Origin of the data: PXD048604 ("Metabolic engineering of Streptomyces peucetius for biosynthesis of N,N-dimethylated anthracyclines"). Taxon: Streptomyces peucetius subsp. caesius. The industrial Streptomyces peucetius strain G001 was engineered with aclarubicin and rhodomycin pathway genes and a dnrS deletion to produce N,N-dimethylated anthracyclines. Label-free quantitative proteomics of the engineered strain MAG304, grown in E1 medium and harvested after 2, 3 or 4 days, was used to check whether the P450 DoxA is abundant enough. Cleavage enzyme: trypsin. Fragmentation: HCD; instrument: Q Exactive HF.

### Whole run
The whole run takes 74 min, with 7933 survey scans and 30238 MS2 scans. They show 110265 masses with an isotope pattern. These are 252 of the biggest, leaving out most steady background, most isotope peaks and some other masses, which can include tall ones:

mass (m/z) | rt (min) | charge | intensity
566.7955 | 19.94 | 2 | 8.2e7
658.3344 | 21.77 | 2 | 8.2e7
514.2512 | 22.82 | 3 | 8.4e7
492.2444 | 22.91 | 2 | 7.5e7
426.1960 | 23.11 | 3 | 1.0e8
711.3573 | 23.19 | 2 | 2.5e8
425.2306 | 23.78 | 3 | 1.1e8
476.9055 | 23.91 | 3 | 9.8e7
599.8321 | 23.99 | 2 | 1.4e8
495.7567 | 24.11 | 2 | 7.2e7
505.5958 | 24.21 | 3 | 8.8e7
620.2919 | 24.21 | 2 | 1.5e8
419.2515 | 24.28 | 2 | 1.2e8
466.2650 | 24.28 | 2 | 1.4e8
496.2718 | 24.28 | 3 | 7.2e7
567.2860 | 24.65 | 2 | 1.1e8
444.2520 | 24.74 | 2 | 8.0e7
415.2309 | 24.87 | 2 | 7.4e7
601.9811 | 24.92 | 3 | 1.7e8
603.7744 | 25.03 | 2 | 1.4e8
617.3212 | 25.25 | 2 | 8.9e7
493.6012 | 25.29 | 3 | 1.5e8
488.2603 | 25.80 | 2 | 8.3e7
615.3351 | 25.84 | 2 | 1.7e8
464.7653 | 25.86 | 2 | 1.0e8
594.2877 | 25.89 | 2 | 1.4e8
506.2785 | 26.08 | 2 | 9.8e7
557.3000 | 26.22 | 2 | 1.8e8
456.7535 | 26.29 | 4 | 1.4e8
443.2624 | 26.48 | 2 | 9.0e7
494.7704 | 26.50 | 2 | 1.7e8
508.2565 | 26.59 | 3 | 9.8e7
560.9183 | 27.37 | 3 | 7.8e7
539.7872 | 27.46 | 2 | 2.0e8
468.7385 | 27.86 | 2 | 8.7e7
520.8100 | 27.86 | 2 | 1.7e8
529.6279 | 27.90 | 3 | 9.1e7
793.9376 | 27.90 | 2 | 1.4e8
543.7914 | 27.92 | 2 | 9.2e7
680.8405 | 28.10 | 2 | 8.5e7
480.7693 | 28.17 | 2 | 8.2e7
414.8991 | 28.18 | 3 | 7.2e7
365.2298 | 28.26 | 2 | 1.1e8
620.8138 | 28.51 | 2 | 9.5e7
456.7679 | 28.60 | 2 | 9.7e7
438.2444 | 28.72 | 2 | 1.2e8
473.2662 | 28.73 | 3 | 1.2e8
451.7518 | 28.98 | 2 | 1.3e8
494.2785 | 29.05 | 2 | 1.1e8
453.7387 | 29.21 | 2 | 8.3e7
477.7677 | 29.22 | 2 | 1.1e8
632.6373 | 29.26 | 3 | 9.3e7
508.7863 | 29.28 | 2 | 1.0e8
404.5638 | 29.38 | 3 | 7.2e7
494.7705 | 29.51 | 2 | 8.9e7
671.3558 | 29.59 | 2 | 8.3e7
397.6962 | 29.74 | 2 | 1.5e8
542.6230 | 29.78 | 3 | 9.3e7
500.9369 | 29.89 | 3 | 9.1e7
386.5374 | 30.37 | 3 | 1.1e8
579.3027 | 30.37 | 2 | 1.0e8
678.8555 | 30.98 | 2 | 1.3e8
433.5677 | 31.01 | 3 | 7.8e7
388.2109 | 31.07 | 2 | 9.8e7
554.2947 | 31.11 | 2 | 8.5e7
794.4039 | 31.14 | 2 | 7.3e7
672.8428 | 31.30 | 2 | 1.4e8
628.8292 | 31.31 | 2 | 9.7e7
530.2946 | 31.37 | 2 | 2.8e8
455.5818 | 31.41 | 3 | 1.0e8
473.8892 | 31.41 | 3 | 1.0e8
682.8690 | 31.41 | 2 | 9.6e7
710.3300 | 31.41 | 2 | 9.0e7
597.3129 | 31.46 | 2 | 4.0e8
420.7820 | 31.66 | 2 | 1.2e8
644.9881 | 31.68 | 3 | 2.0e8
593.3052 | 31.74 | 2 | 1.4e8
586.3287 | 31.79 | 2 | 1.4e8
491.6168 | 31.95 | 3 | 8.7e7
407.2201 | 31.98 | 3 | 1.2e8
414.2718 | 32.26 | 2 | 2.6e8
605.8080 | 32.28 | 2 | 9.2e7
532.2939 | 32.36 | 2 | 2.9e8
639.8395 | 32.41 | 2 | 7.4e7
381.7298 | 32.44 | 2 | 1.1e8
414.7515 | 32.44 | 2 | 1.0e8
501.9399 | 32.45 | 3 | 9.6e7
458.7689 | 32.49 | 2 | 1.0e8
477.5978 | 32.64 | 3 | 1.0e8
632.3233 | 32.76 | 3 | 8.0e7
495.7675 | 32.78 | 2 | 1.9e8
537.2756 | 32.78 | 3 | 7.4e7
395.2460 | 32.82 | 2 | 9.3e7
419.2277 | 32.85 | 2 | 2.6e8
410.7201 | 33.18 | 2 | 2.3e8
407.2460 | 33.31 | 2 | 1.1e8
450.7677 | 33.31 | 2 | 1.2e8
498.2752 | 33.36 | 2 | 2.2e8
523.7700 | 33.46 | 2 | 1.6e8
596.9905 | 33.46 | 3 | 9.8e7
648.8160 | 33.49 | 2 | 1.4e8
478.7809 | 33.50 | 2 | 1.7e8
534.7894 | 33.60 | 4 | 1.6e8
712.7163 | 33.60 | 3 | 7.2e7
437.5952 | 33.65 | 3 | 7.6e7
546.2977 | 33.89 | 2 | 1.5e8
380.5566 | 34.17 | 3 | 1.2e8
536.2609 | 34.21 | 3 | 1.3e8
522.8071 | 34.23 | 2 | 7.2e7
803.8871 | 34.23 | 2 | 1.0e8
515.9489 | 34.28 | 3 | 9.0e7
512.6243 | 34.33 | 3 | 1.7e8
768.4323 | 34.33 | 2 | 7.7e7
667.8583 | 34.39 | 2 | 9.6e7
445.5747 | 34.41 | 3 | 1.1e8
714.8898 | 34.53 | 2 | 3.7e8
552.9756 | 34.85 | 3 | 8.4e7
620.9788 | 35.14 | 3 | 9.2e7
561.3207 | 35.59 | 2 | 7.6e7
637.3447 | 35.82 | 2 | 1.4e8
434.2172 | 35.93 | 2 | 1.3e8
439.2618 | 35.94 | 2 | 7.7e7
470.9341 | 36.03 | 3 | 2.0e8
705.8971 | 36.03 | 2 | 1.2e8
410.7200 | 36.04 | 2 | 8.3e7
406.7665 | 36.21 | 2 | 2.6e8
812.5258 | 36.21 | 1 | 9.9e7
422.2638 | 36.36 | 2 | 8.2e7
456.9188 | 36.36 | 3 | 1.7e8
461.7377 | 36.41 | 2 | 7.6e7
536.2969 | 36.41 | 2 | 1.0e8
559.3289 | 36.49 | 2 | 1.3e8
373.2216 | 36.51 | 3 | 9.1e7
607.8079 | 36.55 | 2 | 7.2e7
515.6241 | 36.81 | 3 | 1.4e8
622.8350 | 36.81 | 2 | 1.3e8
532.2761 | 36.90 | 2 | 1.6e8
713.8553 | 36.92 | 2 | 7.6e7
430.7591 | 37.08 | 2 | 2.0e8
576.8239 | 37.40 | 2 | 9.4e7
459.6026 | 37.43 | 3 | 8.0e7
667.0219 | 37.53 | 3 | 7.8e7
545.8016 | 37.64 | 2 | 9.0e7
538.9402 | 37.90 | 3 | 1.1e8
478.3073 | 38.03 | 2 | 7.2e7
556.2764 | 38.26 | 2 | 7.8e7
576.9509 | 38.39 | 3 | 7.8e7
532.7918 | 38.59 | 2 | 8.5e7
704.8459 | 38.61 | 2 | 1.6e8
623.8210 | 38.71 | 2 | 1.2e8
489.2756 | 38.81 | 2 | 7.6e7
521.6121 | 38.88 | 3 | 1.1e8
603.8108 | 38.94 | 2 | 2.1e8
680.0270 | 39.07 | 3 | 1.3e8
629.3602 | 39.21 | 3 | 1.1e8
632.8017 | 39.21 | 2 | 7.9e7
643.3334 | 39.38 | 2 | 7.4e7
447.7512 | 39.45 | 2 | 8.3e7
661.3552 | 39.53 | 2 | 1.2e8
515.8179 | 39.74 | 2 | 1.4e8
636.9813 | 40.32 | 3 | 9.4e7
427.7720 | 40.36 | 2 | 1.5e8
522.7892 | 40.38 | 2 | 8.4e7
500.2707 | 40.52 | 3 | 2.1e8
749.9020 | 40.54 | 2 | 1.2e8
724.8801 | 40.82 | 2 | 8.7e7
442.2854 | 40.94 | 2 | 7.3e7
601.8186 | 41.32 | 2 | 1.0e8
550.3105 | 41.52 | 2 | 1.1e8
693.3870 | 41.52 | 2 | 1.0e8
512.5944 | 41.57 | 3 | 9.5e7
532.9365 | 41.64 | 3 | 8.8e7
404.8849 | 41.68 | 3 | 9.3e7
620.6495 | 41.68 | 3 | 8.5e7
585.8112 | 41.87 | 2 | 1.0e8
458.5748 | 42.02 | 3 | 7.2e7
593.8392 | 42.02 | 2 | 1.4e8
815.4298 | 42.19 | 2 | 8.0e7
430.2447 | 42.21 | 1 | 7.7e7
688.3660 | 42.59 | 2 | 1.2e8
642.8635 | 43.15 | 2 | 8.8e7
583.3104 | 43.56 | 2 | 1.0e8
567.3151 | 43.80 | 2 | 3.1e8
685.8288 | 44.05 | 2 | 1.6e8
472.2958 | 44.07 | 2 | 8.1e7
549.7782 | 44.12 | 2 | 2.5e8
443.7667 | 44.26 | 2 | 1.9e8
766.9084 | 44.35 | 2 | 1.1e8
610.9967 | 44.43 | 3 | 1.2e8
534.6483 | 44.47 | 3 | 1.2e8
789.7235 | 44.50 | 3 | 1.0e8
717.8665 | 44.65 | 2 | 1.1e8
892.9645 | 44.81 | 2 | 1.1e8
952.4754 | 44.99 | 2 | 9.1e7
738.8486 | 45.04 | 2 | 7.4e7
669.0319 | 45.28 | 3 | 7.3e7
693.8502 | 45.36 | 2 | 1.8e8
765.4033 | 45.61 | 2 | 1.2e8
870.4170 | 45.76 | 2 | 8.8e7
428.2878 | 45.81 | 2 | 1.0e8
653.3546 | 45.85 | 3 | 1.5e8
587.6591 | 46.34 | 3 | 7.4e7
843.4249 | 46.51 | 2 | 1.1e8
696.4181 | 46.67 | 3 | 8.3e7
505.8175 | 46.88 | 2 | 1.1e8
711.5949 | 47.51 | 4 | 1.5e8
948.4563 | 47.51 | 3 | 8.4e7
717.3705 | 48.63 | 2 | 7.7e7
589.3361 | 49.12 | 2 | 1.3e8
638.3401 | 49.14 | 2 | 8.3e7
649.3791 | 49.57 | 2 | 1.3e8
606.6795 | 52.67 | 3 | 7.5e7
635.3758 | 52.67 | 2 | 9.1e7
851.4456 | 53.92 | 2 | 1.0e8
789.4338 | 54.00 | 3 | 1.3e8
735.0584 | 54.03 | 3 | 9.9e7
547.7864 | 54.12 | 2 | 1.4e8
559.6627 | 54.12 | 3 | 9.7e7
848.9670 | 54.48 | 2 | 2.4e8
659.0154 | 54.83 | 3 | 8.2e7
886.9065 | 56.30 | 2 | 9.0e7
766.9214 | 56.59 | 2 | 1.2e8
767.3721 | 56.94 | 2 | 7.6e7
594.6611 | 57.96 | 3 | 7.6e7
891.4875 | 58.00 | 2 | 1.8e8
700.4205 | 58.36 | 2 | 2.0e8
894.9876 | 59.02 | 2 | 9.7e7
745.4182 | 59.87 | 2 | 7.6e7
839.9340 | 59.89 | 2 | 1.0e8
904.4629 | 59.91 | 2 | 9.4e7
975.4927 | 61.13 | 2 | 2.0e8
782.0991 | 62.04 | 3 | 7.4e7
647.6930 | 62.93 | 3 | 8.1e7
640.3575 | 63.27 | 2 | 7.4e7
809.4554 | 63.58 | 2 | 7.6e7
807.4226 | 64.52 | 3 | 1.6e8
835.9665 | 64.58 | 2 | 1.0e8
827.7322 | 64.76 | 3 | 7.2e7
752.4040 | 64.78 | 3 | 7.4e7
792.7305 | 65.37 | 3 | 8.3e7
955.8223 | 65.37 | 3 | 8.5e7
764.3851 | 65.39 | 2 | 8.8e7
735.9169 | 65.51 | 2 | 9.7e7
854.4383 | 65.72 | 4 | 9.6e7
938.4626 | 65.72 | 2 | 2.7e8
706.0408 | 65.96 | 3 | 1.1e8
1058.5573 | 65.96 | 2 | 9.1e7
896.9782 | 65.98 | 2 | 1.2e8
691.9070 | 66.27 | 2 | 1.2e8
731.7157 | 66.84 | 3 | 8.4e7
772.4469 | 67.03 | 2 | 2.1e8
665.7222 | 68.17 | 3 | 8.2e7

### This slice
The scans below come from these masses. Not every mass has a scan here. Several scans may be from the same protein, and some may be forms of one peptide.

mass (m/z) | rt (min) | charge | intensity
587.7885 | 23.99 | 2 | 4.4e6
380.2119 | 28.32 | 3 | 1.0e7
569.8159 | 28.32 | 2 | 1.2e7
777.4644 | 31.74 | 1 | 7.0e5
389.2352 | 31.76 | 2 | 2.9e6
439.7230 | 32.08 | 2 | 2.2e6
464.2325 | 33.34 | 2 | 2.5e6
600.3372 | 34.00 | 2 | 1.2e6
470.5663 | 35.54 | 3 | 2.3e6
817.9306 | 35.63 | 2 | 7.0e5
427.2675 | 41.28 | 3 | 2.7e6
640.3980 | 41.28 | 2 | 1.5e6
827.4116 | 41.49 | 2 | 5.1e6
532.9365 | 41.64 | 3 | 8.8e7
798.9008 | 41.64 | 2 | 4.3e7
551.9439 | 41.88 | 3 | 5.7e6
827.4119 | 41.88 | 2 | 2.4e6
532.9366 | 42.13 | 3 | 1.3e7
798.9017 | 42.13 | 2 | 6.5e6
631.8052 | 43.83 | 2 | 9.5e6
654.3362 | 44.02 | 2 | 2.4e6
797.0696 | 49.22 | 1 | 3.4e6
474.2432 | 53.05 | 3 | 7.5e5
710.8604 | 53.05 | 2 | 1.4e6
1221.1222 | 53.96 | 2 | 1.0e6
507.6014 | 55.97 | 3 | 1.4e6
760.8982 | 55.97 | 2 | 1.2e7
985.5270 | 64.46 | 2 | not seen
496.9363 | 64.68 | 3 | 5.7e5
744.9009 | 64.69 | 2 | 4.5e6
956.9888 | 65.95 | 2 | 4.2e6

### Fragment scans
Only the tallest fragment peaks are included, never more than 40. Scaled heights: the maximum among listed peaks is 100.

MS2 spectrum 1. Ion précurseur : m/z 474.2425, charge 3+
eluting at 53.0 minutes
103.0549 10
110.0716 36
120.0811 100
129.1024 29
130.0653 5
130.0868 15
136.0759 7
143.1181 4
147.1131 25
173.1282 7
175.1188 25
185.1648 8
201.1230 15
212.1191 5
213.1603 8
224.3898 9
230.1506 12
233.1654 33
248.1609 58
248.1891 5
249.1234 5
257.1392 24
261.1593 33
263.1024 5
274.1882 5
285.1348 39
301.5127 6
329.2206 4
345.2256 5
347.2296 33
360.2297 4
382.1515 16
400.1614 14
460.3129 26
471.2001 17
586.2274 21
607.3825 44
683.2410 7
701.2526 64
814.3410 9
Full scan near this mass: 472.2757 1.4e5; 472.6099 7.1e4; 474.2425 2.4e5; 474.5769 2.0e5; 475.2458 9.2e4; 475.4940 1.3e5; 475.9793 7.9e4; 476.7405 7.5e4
Identified fragments: immonium H = 110.07; immonium F = 120.08; y1-H2O = 129.10; y1-NH3 = 130.09; y1 = 147.11; internal VT-CO = 173.13; internal LV-CO = 185.16; internal VT = 201.12; internal LV = 213.16; y2-H2O = 230.15; internal IF-CO = 233.17; y2 = 248.16; a2 = 257.14; internal IF = 261.16; internal FD = 263.10; b2 = 285.13; y3-H2O = 329.22; y3 = 347.23; internal FLV = 360.23; b3-H2O = 382.15; b3 = 400.16; y4 = 460.31; b4 = 471.20; b5 = 586.23; y5 = 607.38; b6-H2O = 683.24; b6 = 701.25; b7 = 814.34
Proposed sequence: HFDADDIFLVTK
Reliability: 0.99

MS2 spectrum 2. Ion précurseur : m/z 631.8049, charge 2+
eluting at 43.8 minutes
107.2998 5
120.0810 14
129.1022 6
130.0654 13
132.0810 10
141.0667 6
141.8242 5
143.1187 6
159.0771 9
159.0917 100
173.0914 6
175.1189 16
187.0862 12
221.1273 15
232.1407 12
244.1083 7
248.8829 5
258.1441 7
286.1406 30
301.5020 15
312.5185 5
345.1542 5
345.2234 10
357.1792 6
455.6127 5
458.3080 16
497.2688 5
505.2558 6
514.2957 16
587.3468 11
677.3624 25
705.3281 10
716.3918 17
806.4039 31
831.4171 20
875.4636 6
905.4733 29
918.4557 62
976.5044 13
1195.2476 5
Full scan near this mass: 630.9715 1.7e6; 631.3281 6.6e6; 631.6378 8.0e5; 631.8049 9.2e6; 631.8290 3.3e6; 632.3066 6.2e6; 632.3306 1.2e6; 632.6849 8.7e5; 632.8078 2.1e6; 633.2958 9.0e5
Identified fragments: b2-H2O = 141.07; b2 = 159.08; immonium W = 159.09; y1 = 175.12; y2 = 232.14; internal GW = 244.11; b3 = 345.15; y3 = 345.22; y4 = 458.31; y5 = 587.35; y6 = 716.39; y7 = 831.42; y8 = 918.46
Proposed sequence: TGWSDEEILGR
Reliability: 0.99
Likely also present: GDLAVEYPLER (2+, m/z 631.33): b3 = 286.14; b4 = 357.18; y4 = 514.30; y5 = 677.36; y6 = 806.40; y7 = 905.47; y8 = 976.50

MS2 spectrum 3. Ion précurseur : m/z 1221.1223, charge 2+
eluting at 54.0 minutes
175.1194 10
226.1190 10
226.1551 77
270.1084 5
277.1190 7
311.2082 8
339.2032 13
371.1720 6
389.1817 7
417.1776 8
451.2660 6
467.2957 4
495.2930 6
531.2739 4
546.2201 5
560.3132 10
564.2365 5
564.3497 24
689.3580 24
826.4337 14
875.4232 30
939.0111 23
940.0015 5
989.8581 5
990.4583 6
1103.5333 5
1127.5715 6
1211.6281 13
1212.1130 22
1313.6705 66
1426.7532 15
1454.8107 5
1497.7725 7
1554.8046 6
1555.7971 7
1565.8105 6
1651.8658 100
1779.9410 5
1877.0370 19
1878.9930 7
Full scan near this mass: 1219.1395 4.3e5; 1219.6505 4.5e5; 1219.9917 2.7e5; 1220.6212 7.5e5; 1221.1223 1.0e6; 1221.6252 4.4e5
Identified fragments: y1 = 175.12; internal PGA = 226.12; internal PK = 226.16; b3-H2O = 270.11; internal FE = 277.12; internal PGAL = 339.20; b4-H2O = 417.18; internal PKPGA = 451.27; b5-H2O = 546.22; y6 = 560.31; b5 = 564.24; internal PKPGAL = 564.35; y7 = 689.36; y17^2 = 826.43; y9 = 875.42; y19^2 = 939.01; y10 = 990.46; y11 = 1103.53; b11 = 1127.57; prec-H2O^2 = 1211.63; prec-NH3^2 = 1212.11; y13 = 1313.67; y14 = 1426.75; y15 = 1497.77; y16 = 1554.80; y16 isotope = 1555.80; b15 = 1565.81; y17 = 1651.87; y18 = 1779.94; y19 = 1877.04
Proposed sequence: EGTFEPKPGALPLLDADEAAATAR selected as M+1
Reliability: 0.99

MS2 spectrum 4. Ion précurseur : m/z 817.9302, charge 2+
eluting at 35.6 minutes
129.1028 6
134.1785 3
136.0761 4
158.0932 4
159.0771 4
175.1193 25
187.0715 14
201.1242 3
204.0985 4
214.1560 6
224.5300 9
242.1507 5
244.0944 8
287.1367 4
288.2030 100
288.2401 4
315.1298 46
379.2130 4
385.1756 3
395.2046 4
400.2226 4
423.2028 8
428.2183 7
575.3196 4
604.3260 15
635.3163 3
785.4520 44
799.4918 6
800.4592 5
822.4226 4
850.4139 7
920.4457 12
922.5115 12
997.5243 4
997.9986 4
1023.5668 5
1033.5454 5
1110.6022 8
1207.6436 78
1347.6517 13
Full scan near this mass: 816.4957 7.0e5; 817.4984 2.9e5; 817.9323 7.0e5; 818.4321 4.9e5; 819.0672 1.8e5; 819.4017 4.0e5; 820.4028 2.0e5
Identified fragments: y1-NH3 = 158.09; a2 = 159.08; y1 = 175.12; b2 = 187.07; internal QL-CO = 214.16; internal QL = 242.15; internal DQ = 244.09; a3 = 287.14; y2 = 288.20; b3 = 315.13; a4 = 400.22; b4 = 428.22; y5 = 575.32; y11^2 = 604.33; y7 = 785.45; b8 = 850.41; y8 = 922.51; y9 = 1023.57; y10 = 1110.60; y11 = 1207.64; b13 = 1347.65
Proposed sequence: ADQLPSTHPITADIR
Reliability: 0.99

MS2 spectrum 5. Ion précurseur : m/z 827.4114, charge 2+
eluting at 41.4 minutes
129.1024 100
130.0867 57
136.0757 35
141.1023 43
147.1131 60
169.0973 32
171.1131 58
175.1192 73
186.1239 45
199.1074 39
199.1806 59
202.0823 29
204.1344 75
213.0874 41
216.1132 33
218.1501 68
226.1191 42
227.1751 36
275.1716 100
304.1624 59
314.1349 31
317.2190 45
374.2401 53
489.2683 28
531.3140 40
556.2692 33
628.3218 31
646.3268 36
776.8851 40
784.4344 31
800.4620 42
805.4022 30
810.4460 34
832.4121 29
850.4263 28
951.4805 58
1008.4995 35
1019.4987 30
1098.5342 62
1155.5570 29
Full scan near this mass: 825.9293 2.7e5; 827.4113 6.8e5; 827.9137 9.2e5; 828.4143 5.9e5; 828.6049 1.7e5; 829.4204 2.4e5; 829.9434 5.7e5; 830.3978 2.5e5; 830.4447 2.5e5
Identified fragments: y1-H2O = 129.10; y1-NH3 = 130.09; y1 = 147.11; a2 = 171.11; b2 = 199.11; y2 = 218.15; b3 = 314.13; y3 = 317.22; y5 = 531.31; b5 = 556.27; y14^2 = 776.89; y8-H2O = 832.41; y8 = 850.43; y9 = 951.48
Proposed sequence: TPDGK(+57.02)FTGFDVDVAK
Reliability: 0.70

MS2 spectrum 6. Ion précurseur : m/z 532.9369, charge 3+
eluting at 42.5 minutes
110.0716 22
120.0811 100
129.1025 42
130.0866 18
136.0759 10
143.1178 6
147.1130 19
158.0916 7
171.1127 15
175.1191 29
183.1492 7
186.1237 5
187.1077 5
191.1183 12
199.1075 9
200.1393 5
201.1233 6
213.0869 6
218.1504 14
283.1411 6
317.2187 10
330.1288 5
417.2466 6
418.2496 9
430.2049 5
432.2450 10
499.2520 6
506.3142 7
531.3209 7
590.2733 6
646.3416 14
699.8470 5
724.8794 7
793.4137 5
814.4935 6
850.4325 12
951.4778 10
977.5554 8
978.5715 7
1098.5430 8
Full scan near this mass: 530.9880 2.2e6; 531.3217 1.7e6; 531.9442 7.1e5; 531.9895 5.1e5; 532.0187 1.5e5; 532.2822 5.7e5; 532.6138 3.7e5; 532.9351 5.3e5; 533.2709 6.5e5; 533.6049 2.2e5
Identified fragments: immonium F = 120.08; y1-H2O = 129.10; y1-NH3 = 130.09; y1 = 147.11; a2 = 171.11; internal GK = 186.12; b2 = 199.11; y2-H2O = 200.14; y2-NH3 = 201.12; internal PD = 213.09; y2 = 218.15; y3 = 317.22; internal DVD = 330.13; y4 = 432.25; b5 = 499.25; y5 = 531.32; y6 = 646.34; y13^2 = 699.85; y7 = 793.41; y8 = 850.43; y9 = 951.48; y10 = 1098.54
Proposed sequence: TPDGKFTGFDVDVAK
Reliability: 0.99

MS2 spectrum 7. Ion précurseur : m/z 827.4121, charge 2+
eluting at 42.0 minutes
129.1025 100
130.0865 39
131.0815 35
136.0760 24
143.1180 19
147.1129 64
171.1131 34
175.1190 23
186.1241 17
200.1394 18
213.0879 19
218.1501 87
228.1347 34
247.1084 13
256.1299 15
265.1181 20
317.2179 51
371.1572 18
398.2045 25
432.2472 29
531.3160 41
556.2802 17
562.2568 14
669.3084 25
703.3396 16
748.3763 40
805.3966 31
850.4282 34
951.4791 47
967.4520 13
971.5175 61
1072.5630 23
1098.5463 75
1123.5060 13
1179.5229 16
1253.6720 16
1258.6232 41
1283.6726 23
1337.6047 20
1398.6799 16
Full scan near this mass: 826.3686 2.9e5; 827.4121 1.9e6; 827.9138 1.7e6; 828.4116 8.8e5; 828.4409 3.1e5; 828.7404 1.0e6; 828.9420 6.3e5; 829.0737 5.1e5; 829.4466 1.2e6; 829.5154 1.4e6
Compared with scan 6, this peptide measures about 57.02 Da heavier. The peaks in common include scan 6's y1, y2, y3, y4, y5, y8, y9 and y10. Shifted by that mass: that scan's b2 to 256.13, b5 to 556.28.
Identified fragments: y1-H2O = 129.10; y1-NH3 = 130.09; a1 = 131.08; internal VA-CO = 143.12; y1 = 147.11; internal VA = 171.11; internal GK = 186.12; y2-H2O = 200.14; internal PD = 213.09; y2 = 218.15; a2 = 228.13; b2 = 256.13; y3 = 317.22; b3 = 371.16; internal PDGK = 398.20; y4 = 432.25; y5 = 531.32; b5 = 556.28; b10^2 = 562.26; b12^2 = 669.31; b6 = 703.34; y14^2 = 748.38; y8 = 850.43; y9 = 951.48; y10 = 1098.55; b10 = 1123.51; y12 = 1283.67; b12 = 1337.60; y13 = 1398.68
Proposed sequence: (+57.02)-TPDGKFTGFDVDVAK
Reliability: 0.85

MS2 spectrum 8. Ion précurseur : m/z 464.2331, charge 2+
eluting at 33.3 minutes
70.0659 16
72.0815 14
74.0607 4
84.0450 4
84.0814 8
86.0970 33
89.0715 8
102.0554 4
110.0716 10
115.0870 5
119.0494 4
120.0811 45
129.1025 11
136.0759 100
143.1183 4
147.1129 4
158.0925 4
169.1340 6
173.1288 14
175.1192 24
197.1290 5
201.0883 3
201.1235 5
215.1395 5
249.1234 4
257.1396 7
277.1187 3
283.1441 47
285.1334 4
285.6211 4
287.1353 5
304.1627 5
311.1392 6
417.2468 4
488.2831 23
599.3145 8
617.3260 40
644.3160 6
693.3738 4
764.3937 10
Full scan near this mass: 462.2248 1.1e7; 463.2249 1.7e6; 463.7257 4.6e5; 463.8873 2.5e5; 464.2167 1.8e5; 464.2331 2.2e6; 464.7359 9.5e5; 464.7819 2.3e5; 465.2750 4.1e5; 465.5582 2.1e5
Identified fragments: immonium E-H2O = 84.05; immonium L/I = 86.10; immonium E = 102.06; immonium F = 120.08; immonium Y = 136.08; y1-NH3 = 158.09; y1 = 175.12; internal EA = 201.09; internal FE-CO = 249.12; internal FE = 277.12; a2 = 283.14; y2-NH3 = 287.14; y2 = 304.16; b2 = 311.14; y3 = 417.25; y4 = 488.28; y5-H2O = 599.31; y5 = 617.33; y6 = 764.39
Proposed sequence: YFEAIER
Reliability: 0.99

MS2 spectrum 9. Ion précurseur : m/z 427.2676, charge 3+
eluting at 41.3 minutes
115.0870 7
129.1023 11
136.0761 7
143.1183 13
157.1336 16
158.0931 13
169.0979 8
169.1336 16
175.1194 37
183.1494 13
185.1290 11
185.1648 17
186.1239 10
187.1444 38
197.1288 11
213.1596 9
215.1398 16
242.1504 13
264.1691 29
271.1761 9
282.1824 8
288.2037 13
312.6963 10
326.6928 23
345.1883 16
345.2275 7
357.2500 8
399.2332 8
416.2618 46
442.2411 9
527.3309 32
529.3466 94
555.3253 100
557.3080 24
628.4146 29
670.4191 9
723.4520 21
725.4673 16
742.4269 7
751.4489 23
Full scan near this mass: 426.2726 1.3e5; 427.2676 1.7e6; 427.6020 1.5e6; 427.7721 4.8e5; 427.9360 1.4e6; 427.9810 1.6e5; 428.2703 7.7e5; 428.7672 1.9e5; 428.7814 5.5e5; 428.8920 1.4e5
Identified fragments: y1-NH3 = 158.09; internal PV-CO = 169.13; y1 = 175.12; internal VI-CO = 185.16; internal PV = 197.13; internal VI = 213.16; internal IQ = 242.15; y2-NH3 = 271.18; y2 = 288.20; b6^2 = 326.69; b3 = 345.19; y3-NH3 = 399.23; y3 = 416.26; b4 = 442.24; a5 = 527.33; y4 = 529.35; b5 = 555.33; y5 = 628.41; a7 = 723.45; y6 = 725.47; b7 = 751.45
Proposed sequence: TSRPLPVIQLR
Reliability: 0.99

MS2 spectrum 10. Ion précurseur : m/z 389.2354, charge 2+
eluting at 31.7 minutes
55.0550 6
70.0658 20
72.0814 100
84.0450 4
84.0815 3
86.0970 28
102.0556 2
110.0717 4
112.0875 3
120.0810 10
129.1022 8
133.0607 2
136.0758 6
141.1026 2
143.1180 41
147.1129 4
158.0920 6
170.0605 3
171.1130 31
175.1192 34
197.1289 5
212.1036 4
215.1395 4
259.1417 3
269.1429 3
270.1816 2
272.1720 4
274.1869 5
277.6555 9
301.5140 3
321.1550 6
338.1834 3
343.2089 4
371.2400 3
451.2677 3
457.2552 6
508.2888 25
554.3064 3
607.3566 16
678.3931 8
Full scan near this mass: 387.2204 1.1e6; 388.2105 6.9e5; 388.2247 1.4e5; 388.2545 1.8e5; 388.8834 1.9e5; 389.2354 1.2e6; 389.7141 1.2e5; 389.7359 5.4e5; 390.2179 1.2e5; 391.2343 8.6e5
Identified fragments: immonium V = 72.08; immonium L/I = 86.10; immonium R-NH3 = 112.09; immonium Y = 136.08; a2 = 143.12; y1-NH3 = 158.09; b2 = 171.11; y1 = 175.12; b3 = 270.18; y2-NH3 = 321.16; y2 = 338.18; y3 = 451.27; y4 = 508.29; y5 = 607.36; y6 = 678.39
Proposed sequence: VAVGLYR
Reliability: 0.99

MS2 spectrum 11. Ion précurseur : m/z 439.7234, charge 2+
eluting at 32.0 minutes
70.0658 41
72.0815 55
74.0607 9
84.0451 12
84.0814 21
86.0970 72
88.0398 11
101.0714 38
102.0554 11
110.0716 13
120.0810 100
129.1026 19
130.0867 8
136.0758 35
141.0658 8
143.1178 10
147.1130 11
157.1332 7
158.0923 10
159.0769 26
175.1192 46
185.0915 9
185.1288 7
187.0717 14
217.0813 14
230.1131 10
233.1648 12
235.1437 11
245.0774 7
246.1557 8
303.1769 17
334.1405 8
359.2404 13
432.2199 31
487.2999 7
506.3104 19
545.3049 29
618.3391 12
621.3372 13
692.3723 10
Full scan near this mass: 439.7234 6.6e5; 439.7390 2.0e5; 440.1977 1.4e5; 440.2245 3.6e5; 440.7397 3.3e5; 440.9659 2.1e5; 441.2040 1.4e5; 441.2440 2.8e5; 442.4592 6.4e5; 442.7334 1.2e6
Identified fragments: immonium E-H2O = 84.05; immonium L/I = 86.10; a1 = 88.04; immonium E = 102.06; immonium F = 120.08; y1-NH3 = 158.09; a2 = 159.08; y1 = 175.12; b2 = 187.07; y2 = 246.16; y3 = 303.18; b3 = 334.14; y4 = 432.22; y5 = 545.30; y6 = 692.37
Proposed sequence: DAFLEGAR
Reliability: 0.99

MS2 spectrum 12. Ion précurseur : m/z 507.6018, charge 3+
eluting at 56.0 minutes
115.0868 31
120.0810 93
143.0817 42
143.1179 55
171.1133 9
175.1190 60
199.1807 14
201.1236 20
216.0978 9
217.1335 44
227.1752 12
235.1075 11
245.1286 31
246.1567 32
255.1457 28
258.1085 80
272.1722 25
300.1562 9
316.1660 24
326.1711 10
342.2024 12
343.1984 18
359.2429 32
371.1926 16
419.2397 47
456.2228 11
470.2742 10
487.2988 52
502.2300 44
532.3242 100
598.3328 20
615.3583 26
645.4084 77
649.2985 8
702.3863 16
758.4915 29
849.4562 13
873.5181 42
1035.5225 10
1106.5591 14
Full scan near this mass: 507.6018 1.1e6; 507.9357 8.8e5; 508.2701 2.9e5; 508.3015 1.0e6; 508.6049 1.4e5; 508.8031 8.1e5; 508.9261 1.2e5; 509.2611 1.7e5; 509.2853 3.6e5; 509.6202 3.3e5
Identified fragments: immonium F = 120.08; a2 = 143.12; b2 = 171.11; y1 = 175.12; y2 = 246.16; internal PFA = 316.17; y3 = 359.24; y4-NH3 = 470.27; y4 = 487.30; internal PFAAD = 502.23; y5-NH3 = 598.33; y5 = 615.36; internal PFAADF = 649.30; y6 = 702.39; y7 = 849.46; y9 = 1035.52; y10 = 1106.56
Proposed sequence: GIPFAADFSQQIAR
Reliability: 0.99
Likely also present: AADLLLFPR (2+, m/z 508.30): b2 = 143.08; b3 = 258.11; y2 = 272.17; b4 = 371.19; y3 = 419.24; y4 = 532.32; y5 = 645.41; y6 = 758.49; y7 = 873.52

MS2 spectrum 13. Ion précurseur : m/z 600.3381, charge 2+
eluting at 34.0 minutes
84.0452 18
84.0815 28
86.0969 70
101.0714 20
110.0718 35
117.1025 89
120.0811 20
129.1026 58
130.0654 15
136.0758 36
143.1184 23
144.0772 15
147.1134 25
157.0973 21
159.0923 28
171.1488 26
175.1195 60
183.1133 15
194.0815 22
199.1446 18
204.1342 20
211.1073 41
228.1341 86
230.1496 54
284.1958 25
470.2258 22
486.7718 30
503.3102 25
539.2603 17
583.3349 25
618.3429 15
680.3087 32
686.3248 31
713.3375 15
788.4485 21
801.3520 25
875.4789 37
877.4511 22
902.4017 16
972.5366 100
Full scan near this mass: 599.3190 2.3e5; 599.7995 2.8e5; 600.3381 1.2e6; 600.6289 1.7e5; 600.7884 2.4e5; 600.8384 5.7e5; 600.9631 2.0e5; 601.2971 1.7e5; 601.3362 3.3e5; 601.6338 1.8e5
Identified fragments: immonium Q-NH3 = 84.05; immonium K-NH3 = 84.08; immonium L/I = 86.10; immonium Q = 101.07; y1-H2O = 129.10; y1 = 147.11; b2-NH3 = 211.11; b2 = 228.13; internal PSGLD = 470.23; y10^2 = 486.77; y5 = 503.31; y6 = 618.34; y8 = 788.45; y9 = 875.48; y10 = 972.54
Proposed sequence: VQPSGLDTAALK
Reliability: 0.99

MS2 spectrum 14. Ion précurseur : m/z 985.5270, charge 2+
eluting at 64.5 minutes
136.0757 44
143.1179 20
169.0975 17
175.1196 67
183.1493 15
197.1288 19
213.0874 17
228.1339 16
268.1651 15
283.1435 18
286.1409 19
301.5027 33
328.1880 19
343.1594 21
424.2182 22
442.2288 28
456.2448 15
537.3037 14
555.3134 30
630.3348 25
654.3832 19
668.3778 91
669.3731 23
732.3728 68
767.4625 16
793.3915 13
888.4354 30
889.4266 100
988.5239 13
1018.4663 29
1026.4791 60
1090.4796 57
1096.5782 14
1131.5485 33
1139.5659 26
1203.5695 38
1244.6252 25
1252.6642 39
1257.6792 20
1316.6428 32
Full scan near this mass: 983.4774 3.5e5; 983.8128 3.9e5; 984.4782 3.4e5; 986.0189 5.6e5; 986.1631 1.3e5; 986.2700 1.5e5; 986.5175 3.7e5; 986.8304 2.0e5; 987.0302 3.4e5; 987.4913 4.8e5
Identified fragments: y1 = 175.12; internal GGL = 228.13; internal GLD = 286.14; internal DLV = 328.19; internal GGLD = 343.16; b5-H2O = 424.22; b5 = 442.23; b6-H2O = 537.30; b6 = 555.31; b7 = 654.38; y6 = 732.37; b8 = 767.46; y10-CH4SO = 1026.48; y10 = 1090.48; y11-CH4SO = 1139.57; y11 = 1203.57; y12 = 1316.64
Proposed sequence: VGGLDLVLIGADDPEAM(+15.99)LR
Reliability: 0.90

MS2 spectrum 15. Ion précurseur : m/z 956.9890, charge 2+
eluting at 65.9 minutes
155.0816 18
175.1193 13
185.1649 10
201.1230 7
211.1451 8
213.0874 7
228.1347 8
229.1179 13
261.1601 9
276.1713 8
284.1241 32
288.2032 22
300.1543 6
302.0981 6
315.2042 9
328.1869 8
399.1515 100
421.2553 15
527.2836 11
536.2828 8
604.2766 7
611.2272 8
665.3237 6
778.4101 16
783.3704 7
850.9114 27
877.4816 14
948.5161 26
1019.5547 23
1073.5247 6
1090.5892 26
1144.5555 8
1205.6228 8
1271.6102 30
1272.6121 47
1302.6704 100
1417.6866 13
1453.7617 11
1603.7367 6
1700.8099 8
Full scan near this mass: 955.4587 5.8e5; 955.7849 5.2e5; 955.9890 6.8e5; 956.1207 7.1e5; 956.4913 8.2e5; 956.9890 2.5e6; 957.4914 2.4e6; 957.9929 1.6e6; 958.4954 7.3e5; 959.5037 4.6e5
Identified fragments: internal PG = 155.08; y1 = 175.12; a2 = 185.16; internal LP = 211.15; internal DP = 213.09; internal PGE = 284.12; internal GED = 302.10; internal PGED = 399.15; y3 = 421.26; y4 = 536.28; internal PGEDPD = 611.23; y5 = 665.32; y6 = 778.41; y16^2 = 850.91; y7 = 877.48; y8 = 948.52; y9 = 1019.55; y10 = 1090.59; y11 = 1205.62; y12 = 1302.67; y13 = 1417.69; y16 = 1700.81
Proposed sequence: VLPGEDPDAAAVLEDVFR
Reliability: 0.99

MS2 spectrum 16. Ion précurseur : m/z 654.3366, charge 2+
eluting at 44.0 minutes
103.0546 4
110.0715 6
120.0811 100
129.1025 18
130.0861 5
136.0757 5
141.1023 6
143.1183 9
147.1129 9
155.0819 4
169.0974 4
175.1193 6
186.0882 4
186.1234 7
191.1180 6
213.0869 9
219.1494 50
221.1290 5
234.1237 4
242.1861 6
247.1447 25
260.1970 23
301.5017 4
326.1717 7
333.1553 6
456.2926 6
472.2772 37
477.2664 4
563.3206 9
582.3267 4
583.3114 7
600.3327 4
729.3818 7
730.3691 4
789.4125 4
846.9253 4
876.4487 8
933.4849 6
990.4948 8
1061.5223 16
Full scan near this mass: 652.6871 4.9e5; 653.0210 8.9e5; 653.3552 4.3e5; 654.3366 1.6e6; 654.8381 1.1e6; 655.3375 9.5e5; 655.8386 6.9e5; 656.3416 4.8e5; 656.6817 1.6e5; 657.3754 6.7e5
Identified fragments: immonium F = 120.08; y1-H2O = 129.10; y1-NH3 = 130.09; y1 = 147.11; internal AN = 186.09; internal PD = 213.09; a2 = 219.15; y2-H2O = 242.19; b2 = 247.14; y2 = 260.20; internal PDL = 326.17; internal FAN = 333.16; y4 = 472.28; y5-H2O = 582.33; y5-NH3 = 583.31; y5 = 600.33; y6 = 729.38; y7 = 876.45; y8 = 990.49; y9 = 1061.52
Proposed sequence: VFANFEQPDLK
Reliability: 0.99

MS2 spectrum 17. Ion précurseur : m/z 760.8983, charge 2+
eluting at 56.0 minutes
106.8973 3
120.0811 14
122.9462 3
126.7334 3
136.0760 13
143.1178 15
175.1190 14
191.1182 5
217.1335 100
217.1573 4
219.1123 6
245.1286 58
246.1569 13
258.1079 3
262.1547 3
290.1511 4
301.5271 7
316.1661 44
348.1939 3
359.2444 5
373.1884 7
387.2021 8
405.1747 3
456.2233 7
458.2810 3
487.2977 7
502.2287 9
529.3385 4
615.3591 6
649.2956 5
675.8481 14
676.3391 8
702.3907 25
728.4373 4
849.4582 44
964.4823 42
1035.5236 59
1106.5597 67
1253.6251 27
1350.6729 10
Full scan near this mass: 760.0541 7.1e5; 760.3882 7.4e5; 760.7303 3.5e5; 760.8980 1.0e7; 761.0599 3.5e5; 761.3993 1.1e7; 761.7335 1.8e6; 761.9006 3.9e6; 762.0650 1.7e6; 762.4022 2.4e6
Same neutral mass as scan 12, at another charge and at about the same time. Recurring here: scan 12's y2, y3, y4, y5, y6, y7, y9 and y10.
Identified fragments: immonium F = 120.08; a2 = 143.12; y1 = 175.12; internal FA-CO = 191.12; internal PF-CO = 217.13; internal FA = 219.11; internal PF = 245.13; y2 = 246.16; internal AAD = 258.11; internal FAA = 290.15; internal PFA = 316.17; y3 = 359.24; internal PFAA = 387.20; internal FAAD = 405.17; y4 = 487.30; internal PFAAD = 502.23; y5 = 615.36; internal PFAADF = 649.30; y12^2 = 675.85; y6 = 702.39; y7 = 849.46; y8 = 964.48; y9 = 1035.52; y10 = 1106.56; y11 = 1253.63; y12 = 1350.67
Proposed sequence: GIPFAADFSQQIAR
Reliability: 0.99

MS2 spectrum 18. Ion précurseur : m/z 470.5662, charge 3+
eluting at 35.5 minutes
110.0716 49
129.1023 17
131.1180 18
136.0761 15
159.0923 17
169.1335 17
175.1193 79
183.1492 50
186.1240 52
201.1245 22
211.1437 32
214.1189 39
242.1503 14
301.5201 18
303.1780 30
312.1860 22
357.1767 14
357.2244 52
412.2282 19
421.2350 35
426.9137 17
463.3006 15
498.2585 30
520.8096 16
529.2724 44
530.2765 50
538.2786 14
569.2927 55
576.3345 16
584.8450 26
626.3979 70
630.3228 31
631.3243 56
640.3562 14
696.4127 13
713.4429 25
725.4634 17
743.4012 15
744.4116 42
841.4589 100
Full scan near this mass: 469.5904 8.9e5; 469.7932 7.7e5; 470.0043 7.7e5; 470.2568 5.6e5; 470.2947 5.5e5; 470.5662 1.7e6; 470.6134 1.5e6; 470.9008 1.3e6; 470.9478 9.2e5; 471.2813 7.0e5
Identified fragments: immonium H = 110.07; immonium W = 159.09; a2 = 169.13; y1 = 175.12; y3 = 498.26; y4 = 569.29
Proposed sequence: VPTDEDALAWHR
Reliability: 0.65
Could also be: VPTDEDAIAWHR, probability 0.25
The I/L forms fit the peaks equally well.

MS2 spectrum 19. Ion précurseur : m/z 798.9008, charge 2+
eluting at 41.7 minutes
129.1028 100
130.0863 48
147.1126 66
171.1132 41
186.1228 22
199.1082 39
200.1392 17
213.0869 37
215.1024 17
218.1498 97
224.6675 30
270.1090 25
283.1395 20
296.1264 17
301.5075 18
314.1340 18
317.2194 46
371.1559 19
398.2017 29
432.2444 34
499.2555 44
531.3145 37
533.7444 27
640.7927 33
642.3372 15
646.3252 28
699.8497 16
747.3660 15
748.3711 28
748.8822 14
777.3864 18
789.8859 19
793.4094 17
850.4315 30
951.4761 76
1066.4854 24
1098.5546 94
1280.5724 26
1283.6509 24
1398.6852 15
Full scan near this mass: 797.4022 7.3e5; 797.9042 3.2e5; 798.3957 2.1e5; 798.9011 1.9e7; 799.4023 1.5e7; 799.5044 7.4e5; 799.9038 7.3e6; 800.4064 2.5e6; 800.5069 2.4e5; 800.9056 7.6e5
The same neutral mass as scan 6, at another charge. Shared peaks include scan 6's y2, y3, y4, y5, y7, y8, y10 and y13^2.
Identified fragments: y1-H2O = 129.10; y1-NH3 = 130.09; y1 = 147.11; a2 = 171.11; internal GK = 186.12; b2 = 199.11; y2-H2O = 200.14; internal PD = 213.09; internal DV = 215.10; y2 = 218.15; internal PDG = 270.11; b3-H2O = 296.13; b3 = 314.13; y3 = 317.22; b4 = 371.16; internal PDGK = 398.20; y4 = 432.24; b5 = 499.26; y5 = 531.31; b10^2 = 533.74; b12^2 = 640.79; y12^2 = 642.34; b6 = 646.33; y13^2 = 699.85; b7 = 747.37; y14^2 = 748.37; prec-H2O^2 = 789.89; y7 = 793.41; y8 = 850.43; b10 = 1066.49; y10 = 1098.55; b12 = 1280.57; y12 = 1283.65; y13 = 1398.69
Proposed sequence: TPDGKFTGFDVDVAK
Reliability: 0.99

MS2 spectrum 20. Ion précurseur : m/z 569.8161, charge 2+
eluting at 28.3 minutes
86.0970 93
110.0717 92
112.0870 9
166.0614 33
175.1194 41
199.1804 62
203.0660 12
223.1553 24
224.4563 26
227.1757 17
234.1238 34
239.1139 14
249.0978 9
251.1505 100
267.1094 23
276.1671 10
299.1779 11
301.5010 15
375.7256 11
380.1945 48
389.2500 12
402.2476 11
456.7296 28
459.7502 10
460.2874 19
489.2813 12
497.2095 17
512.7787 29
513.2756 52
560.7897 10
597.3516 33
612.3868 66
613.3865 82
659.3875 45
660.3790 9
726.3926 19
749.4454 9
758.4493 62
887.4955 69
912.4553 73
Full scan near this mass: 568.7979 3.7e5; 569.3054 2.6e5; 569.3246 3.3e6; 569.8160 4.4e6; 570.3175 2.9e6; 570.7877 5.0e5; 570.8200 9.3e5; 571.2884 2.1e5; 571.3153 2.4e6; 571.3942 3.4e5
Identified fragments: immonium L/I = 86.10; immonium H = 110.07; immonium R-NH3 = 112.09; y1 = 175.12; a2 = 199.18; b2 = 227.18; internal EH-CO = 239.11; internal EH-H2O = 249.10; internal EH = 267.11; y2 = 276.17; y5^2 = 299.18; y3 = 389.25; y8^2 = 456.73; y4 = 460.29; y9^2 = 513.28; y5 = 597.35; y6 = 726.39; y8 = 912.46
Proposed sequence: LLGEEHALTR
Reliability: 0.99

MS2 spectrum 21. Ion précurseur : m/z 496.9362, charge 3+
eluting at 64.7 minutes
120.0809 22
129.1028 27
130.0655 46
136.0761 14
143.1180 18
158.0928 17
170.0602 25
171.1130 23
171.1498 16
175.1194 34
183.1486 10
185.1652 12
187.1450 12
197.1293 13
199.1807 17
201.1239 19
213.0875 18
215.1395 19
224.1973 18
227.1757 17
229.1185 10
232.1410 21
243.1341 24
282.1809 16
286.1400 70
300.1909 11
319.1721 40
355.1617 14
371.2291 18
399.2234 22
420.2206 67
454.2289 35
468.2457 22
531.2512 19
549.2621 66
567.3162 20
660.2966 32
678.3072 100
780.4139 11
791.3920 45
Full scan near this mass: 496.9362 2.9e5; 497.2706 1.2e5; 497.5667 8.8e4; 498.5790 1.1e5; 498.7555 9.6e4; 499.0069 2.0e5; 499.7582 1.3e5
Identified fragments: a2 = 143.12; y1-NH3 = 158.09; b2 = 171.11; y1 = 175.12; internal LL-CO = 199.18; internal LS = 201.12; internal LE-CO = 215.14; internal LL = 227.18; internal DL = 229.12; y2 = 232.14; internal LE = 243.13; internal LSV-H2O = 282.18; b3 = 286.14; internal LSV = 300.19; y3 = 319.17; a4 = 371.23; b4 = 399.22; y4 = 420.22; y5-H2O = 531.25; y5 = 549.26; y6-H2O = 660.30; y6 = 678.31; y7 = 791.39
Proposed sequence: LGDLLSVLEETSGR
Reliability: 0.99

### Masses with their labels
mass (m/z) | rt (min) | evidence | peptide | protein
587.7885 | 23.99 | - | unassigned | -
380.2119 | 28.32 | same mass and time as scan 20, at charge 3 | LLGEEHALTR | -
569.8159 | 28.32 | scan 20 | LLGEEHALTR | -
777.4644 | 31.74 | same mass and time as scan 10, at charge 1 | VAVGLYR | pepN
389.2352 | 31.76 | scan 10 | VAVGLYR | pepN
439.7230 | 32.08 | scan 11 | DAFLEGAR | pepN
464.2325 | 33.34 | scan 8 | YFEAIER | pepN
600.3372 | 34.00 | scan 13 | VQPSGLDTAALK | -
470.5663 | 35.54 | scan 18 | VPTDEDALAWHR (I or L uncertain) | GNAT family N-acetyltransferase (A0ABY6IBY8)
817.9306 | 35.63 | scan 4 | ADQLPSTHPITADIR | pepN
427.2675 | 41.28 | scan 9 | TSRPLPVIQLR | GNAT family N-acetyltransferase (A0ABY6IBY8)
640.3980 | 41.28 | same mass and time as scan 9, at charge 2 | TSRPLPVIQLR | GNAT family N-acetyltransferase (A0ABY6IBY8)
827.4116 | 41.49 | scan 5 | TPDGK(+57.02)FTGFDVDVAK (uncertain) | -
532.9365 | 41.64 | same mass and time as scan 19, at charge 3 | TPDGKFTGFDVDVAK | -
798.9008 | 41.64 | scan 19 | TPDGKFTGFDVDVAK | -
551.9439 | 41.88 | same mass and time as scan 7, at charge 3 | (+57.02)-TPDGKFTGFDVDVAK | -
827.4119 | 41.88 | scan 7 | (+57.02)-TPDGKFTGFDVDVAK | -
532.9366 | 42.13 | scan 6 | TPDGKFTGFDVDVAK | -
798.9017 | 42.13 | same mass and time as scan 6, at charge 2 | TPDGKFTGFDVDVAK | -
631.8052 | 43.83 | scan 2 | TGWSDEEILGR | Carbohydrate kinase family protein (A0ABY6I3Y2)
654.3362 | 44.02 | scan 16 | VFANFEQPDLK | pepN
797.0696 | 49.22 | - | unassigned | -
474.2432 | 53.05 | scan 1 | HFDADDIFLVTK | pepN
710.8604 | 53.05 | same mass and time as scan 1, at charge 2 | HFDADDIFLVTK | pepN
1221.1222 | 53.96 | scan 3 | EGTFEPKPGALPLLDADEAAATAR selected as M+1 | -
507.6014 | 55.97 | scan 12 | GIPFAADFSQQIAR | Carbohydrate kinase family protein (A0ABY6I3Y2)
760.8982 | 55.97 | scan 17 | GIPFAADFSQQIAR | Carbohydrate kinase family protein (A0ABY6I3Y2)
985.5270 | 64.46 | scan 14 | VGGLDLVLIGADDPEAM(+15.99)LR | Carbohydrate kinase family protein (A0ABY6I3Y2)
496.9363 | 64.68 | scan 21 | LGDLLSVLEETSGR | pepN
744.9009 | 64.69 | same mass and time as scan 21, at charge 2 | LGDLLSVLEETSGR | pepN
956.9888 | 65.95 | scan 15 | VLPGEDPDAAAVLEDVFR | -

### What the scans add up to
- Scans 1, 4, 8, 10, 11, 16 and 21: 7 peptides of Aminopeptidase N (pepN, A0ABY6I5E3). These scans cover residues 143-153, 234-245, 367-381, 412-419, 432-445, 492-498 and 779-785 of its 853 residues.
- Scans 2, 12, 14 and 17: 3 peptides of Carbohydrate kinase family protein (OGH68_09480, A0ABY6I3Y2). These scans cover residues 136-154, 163-176 and 206-216 of its 324 residues.
- Scans 9 and 18: 2 peptides of GNAT family N-acetyltransferase (OGH68_21170, A0ABY6IBY8). These scans cover residues 2-24 of its 175 residues.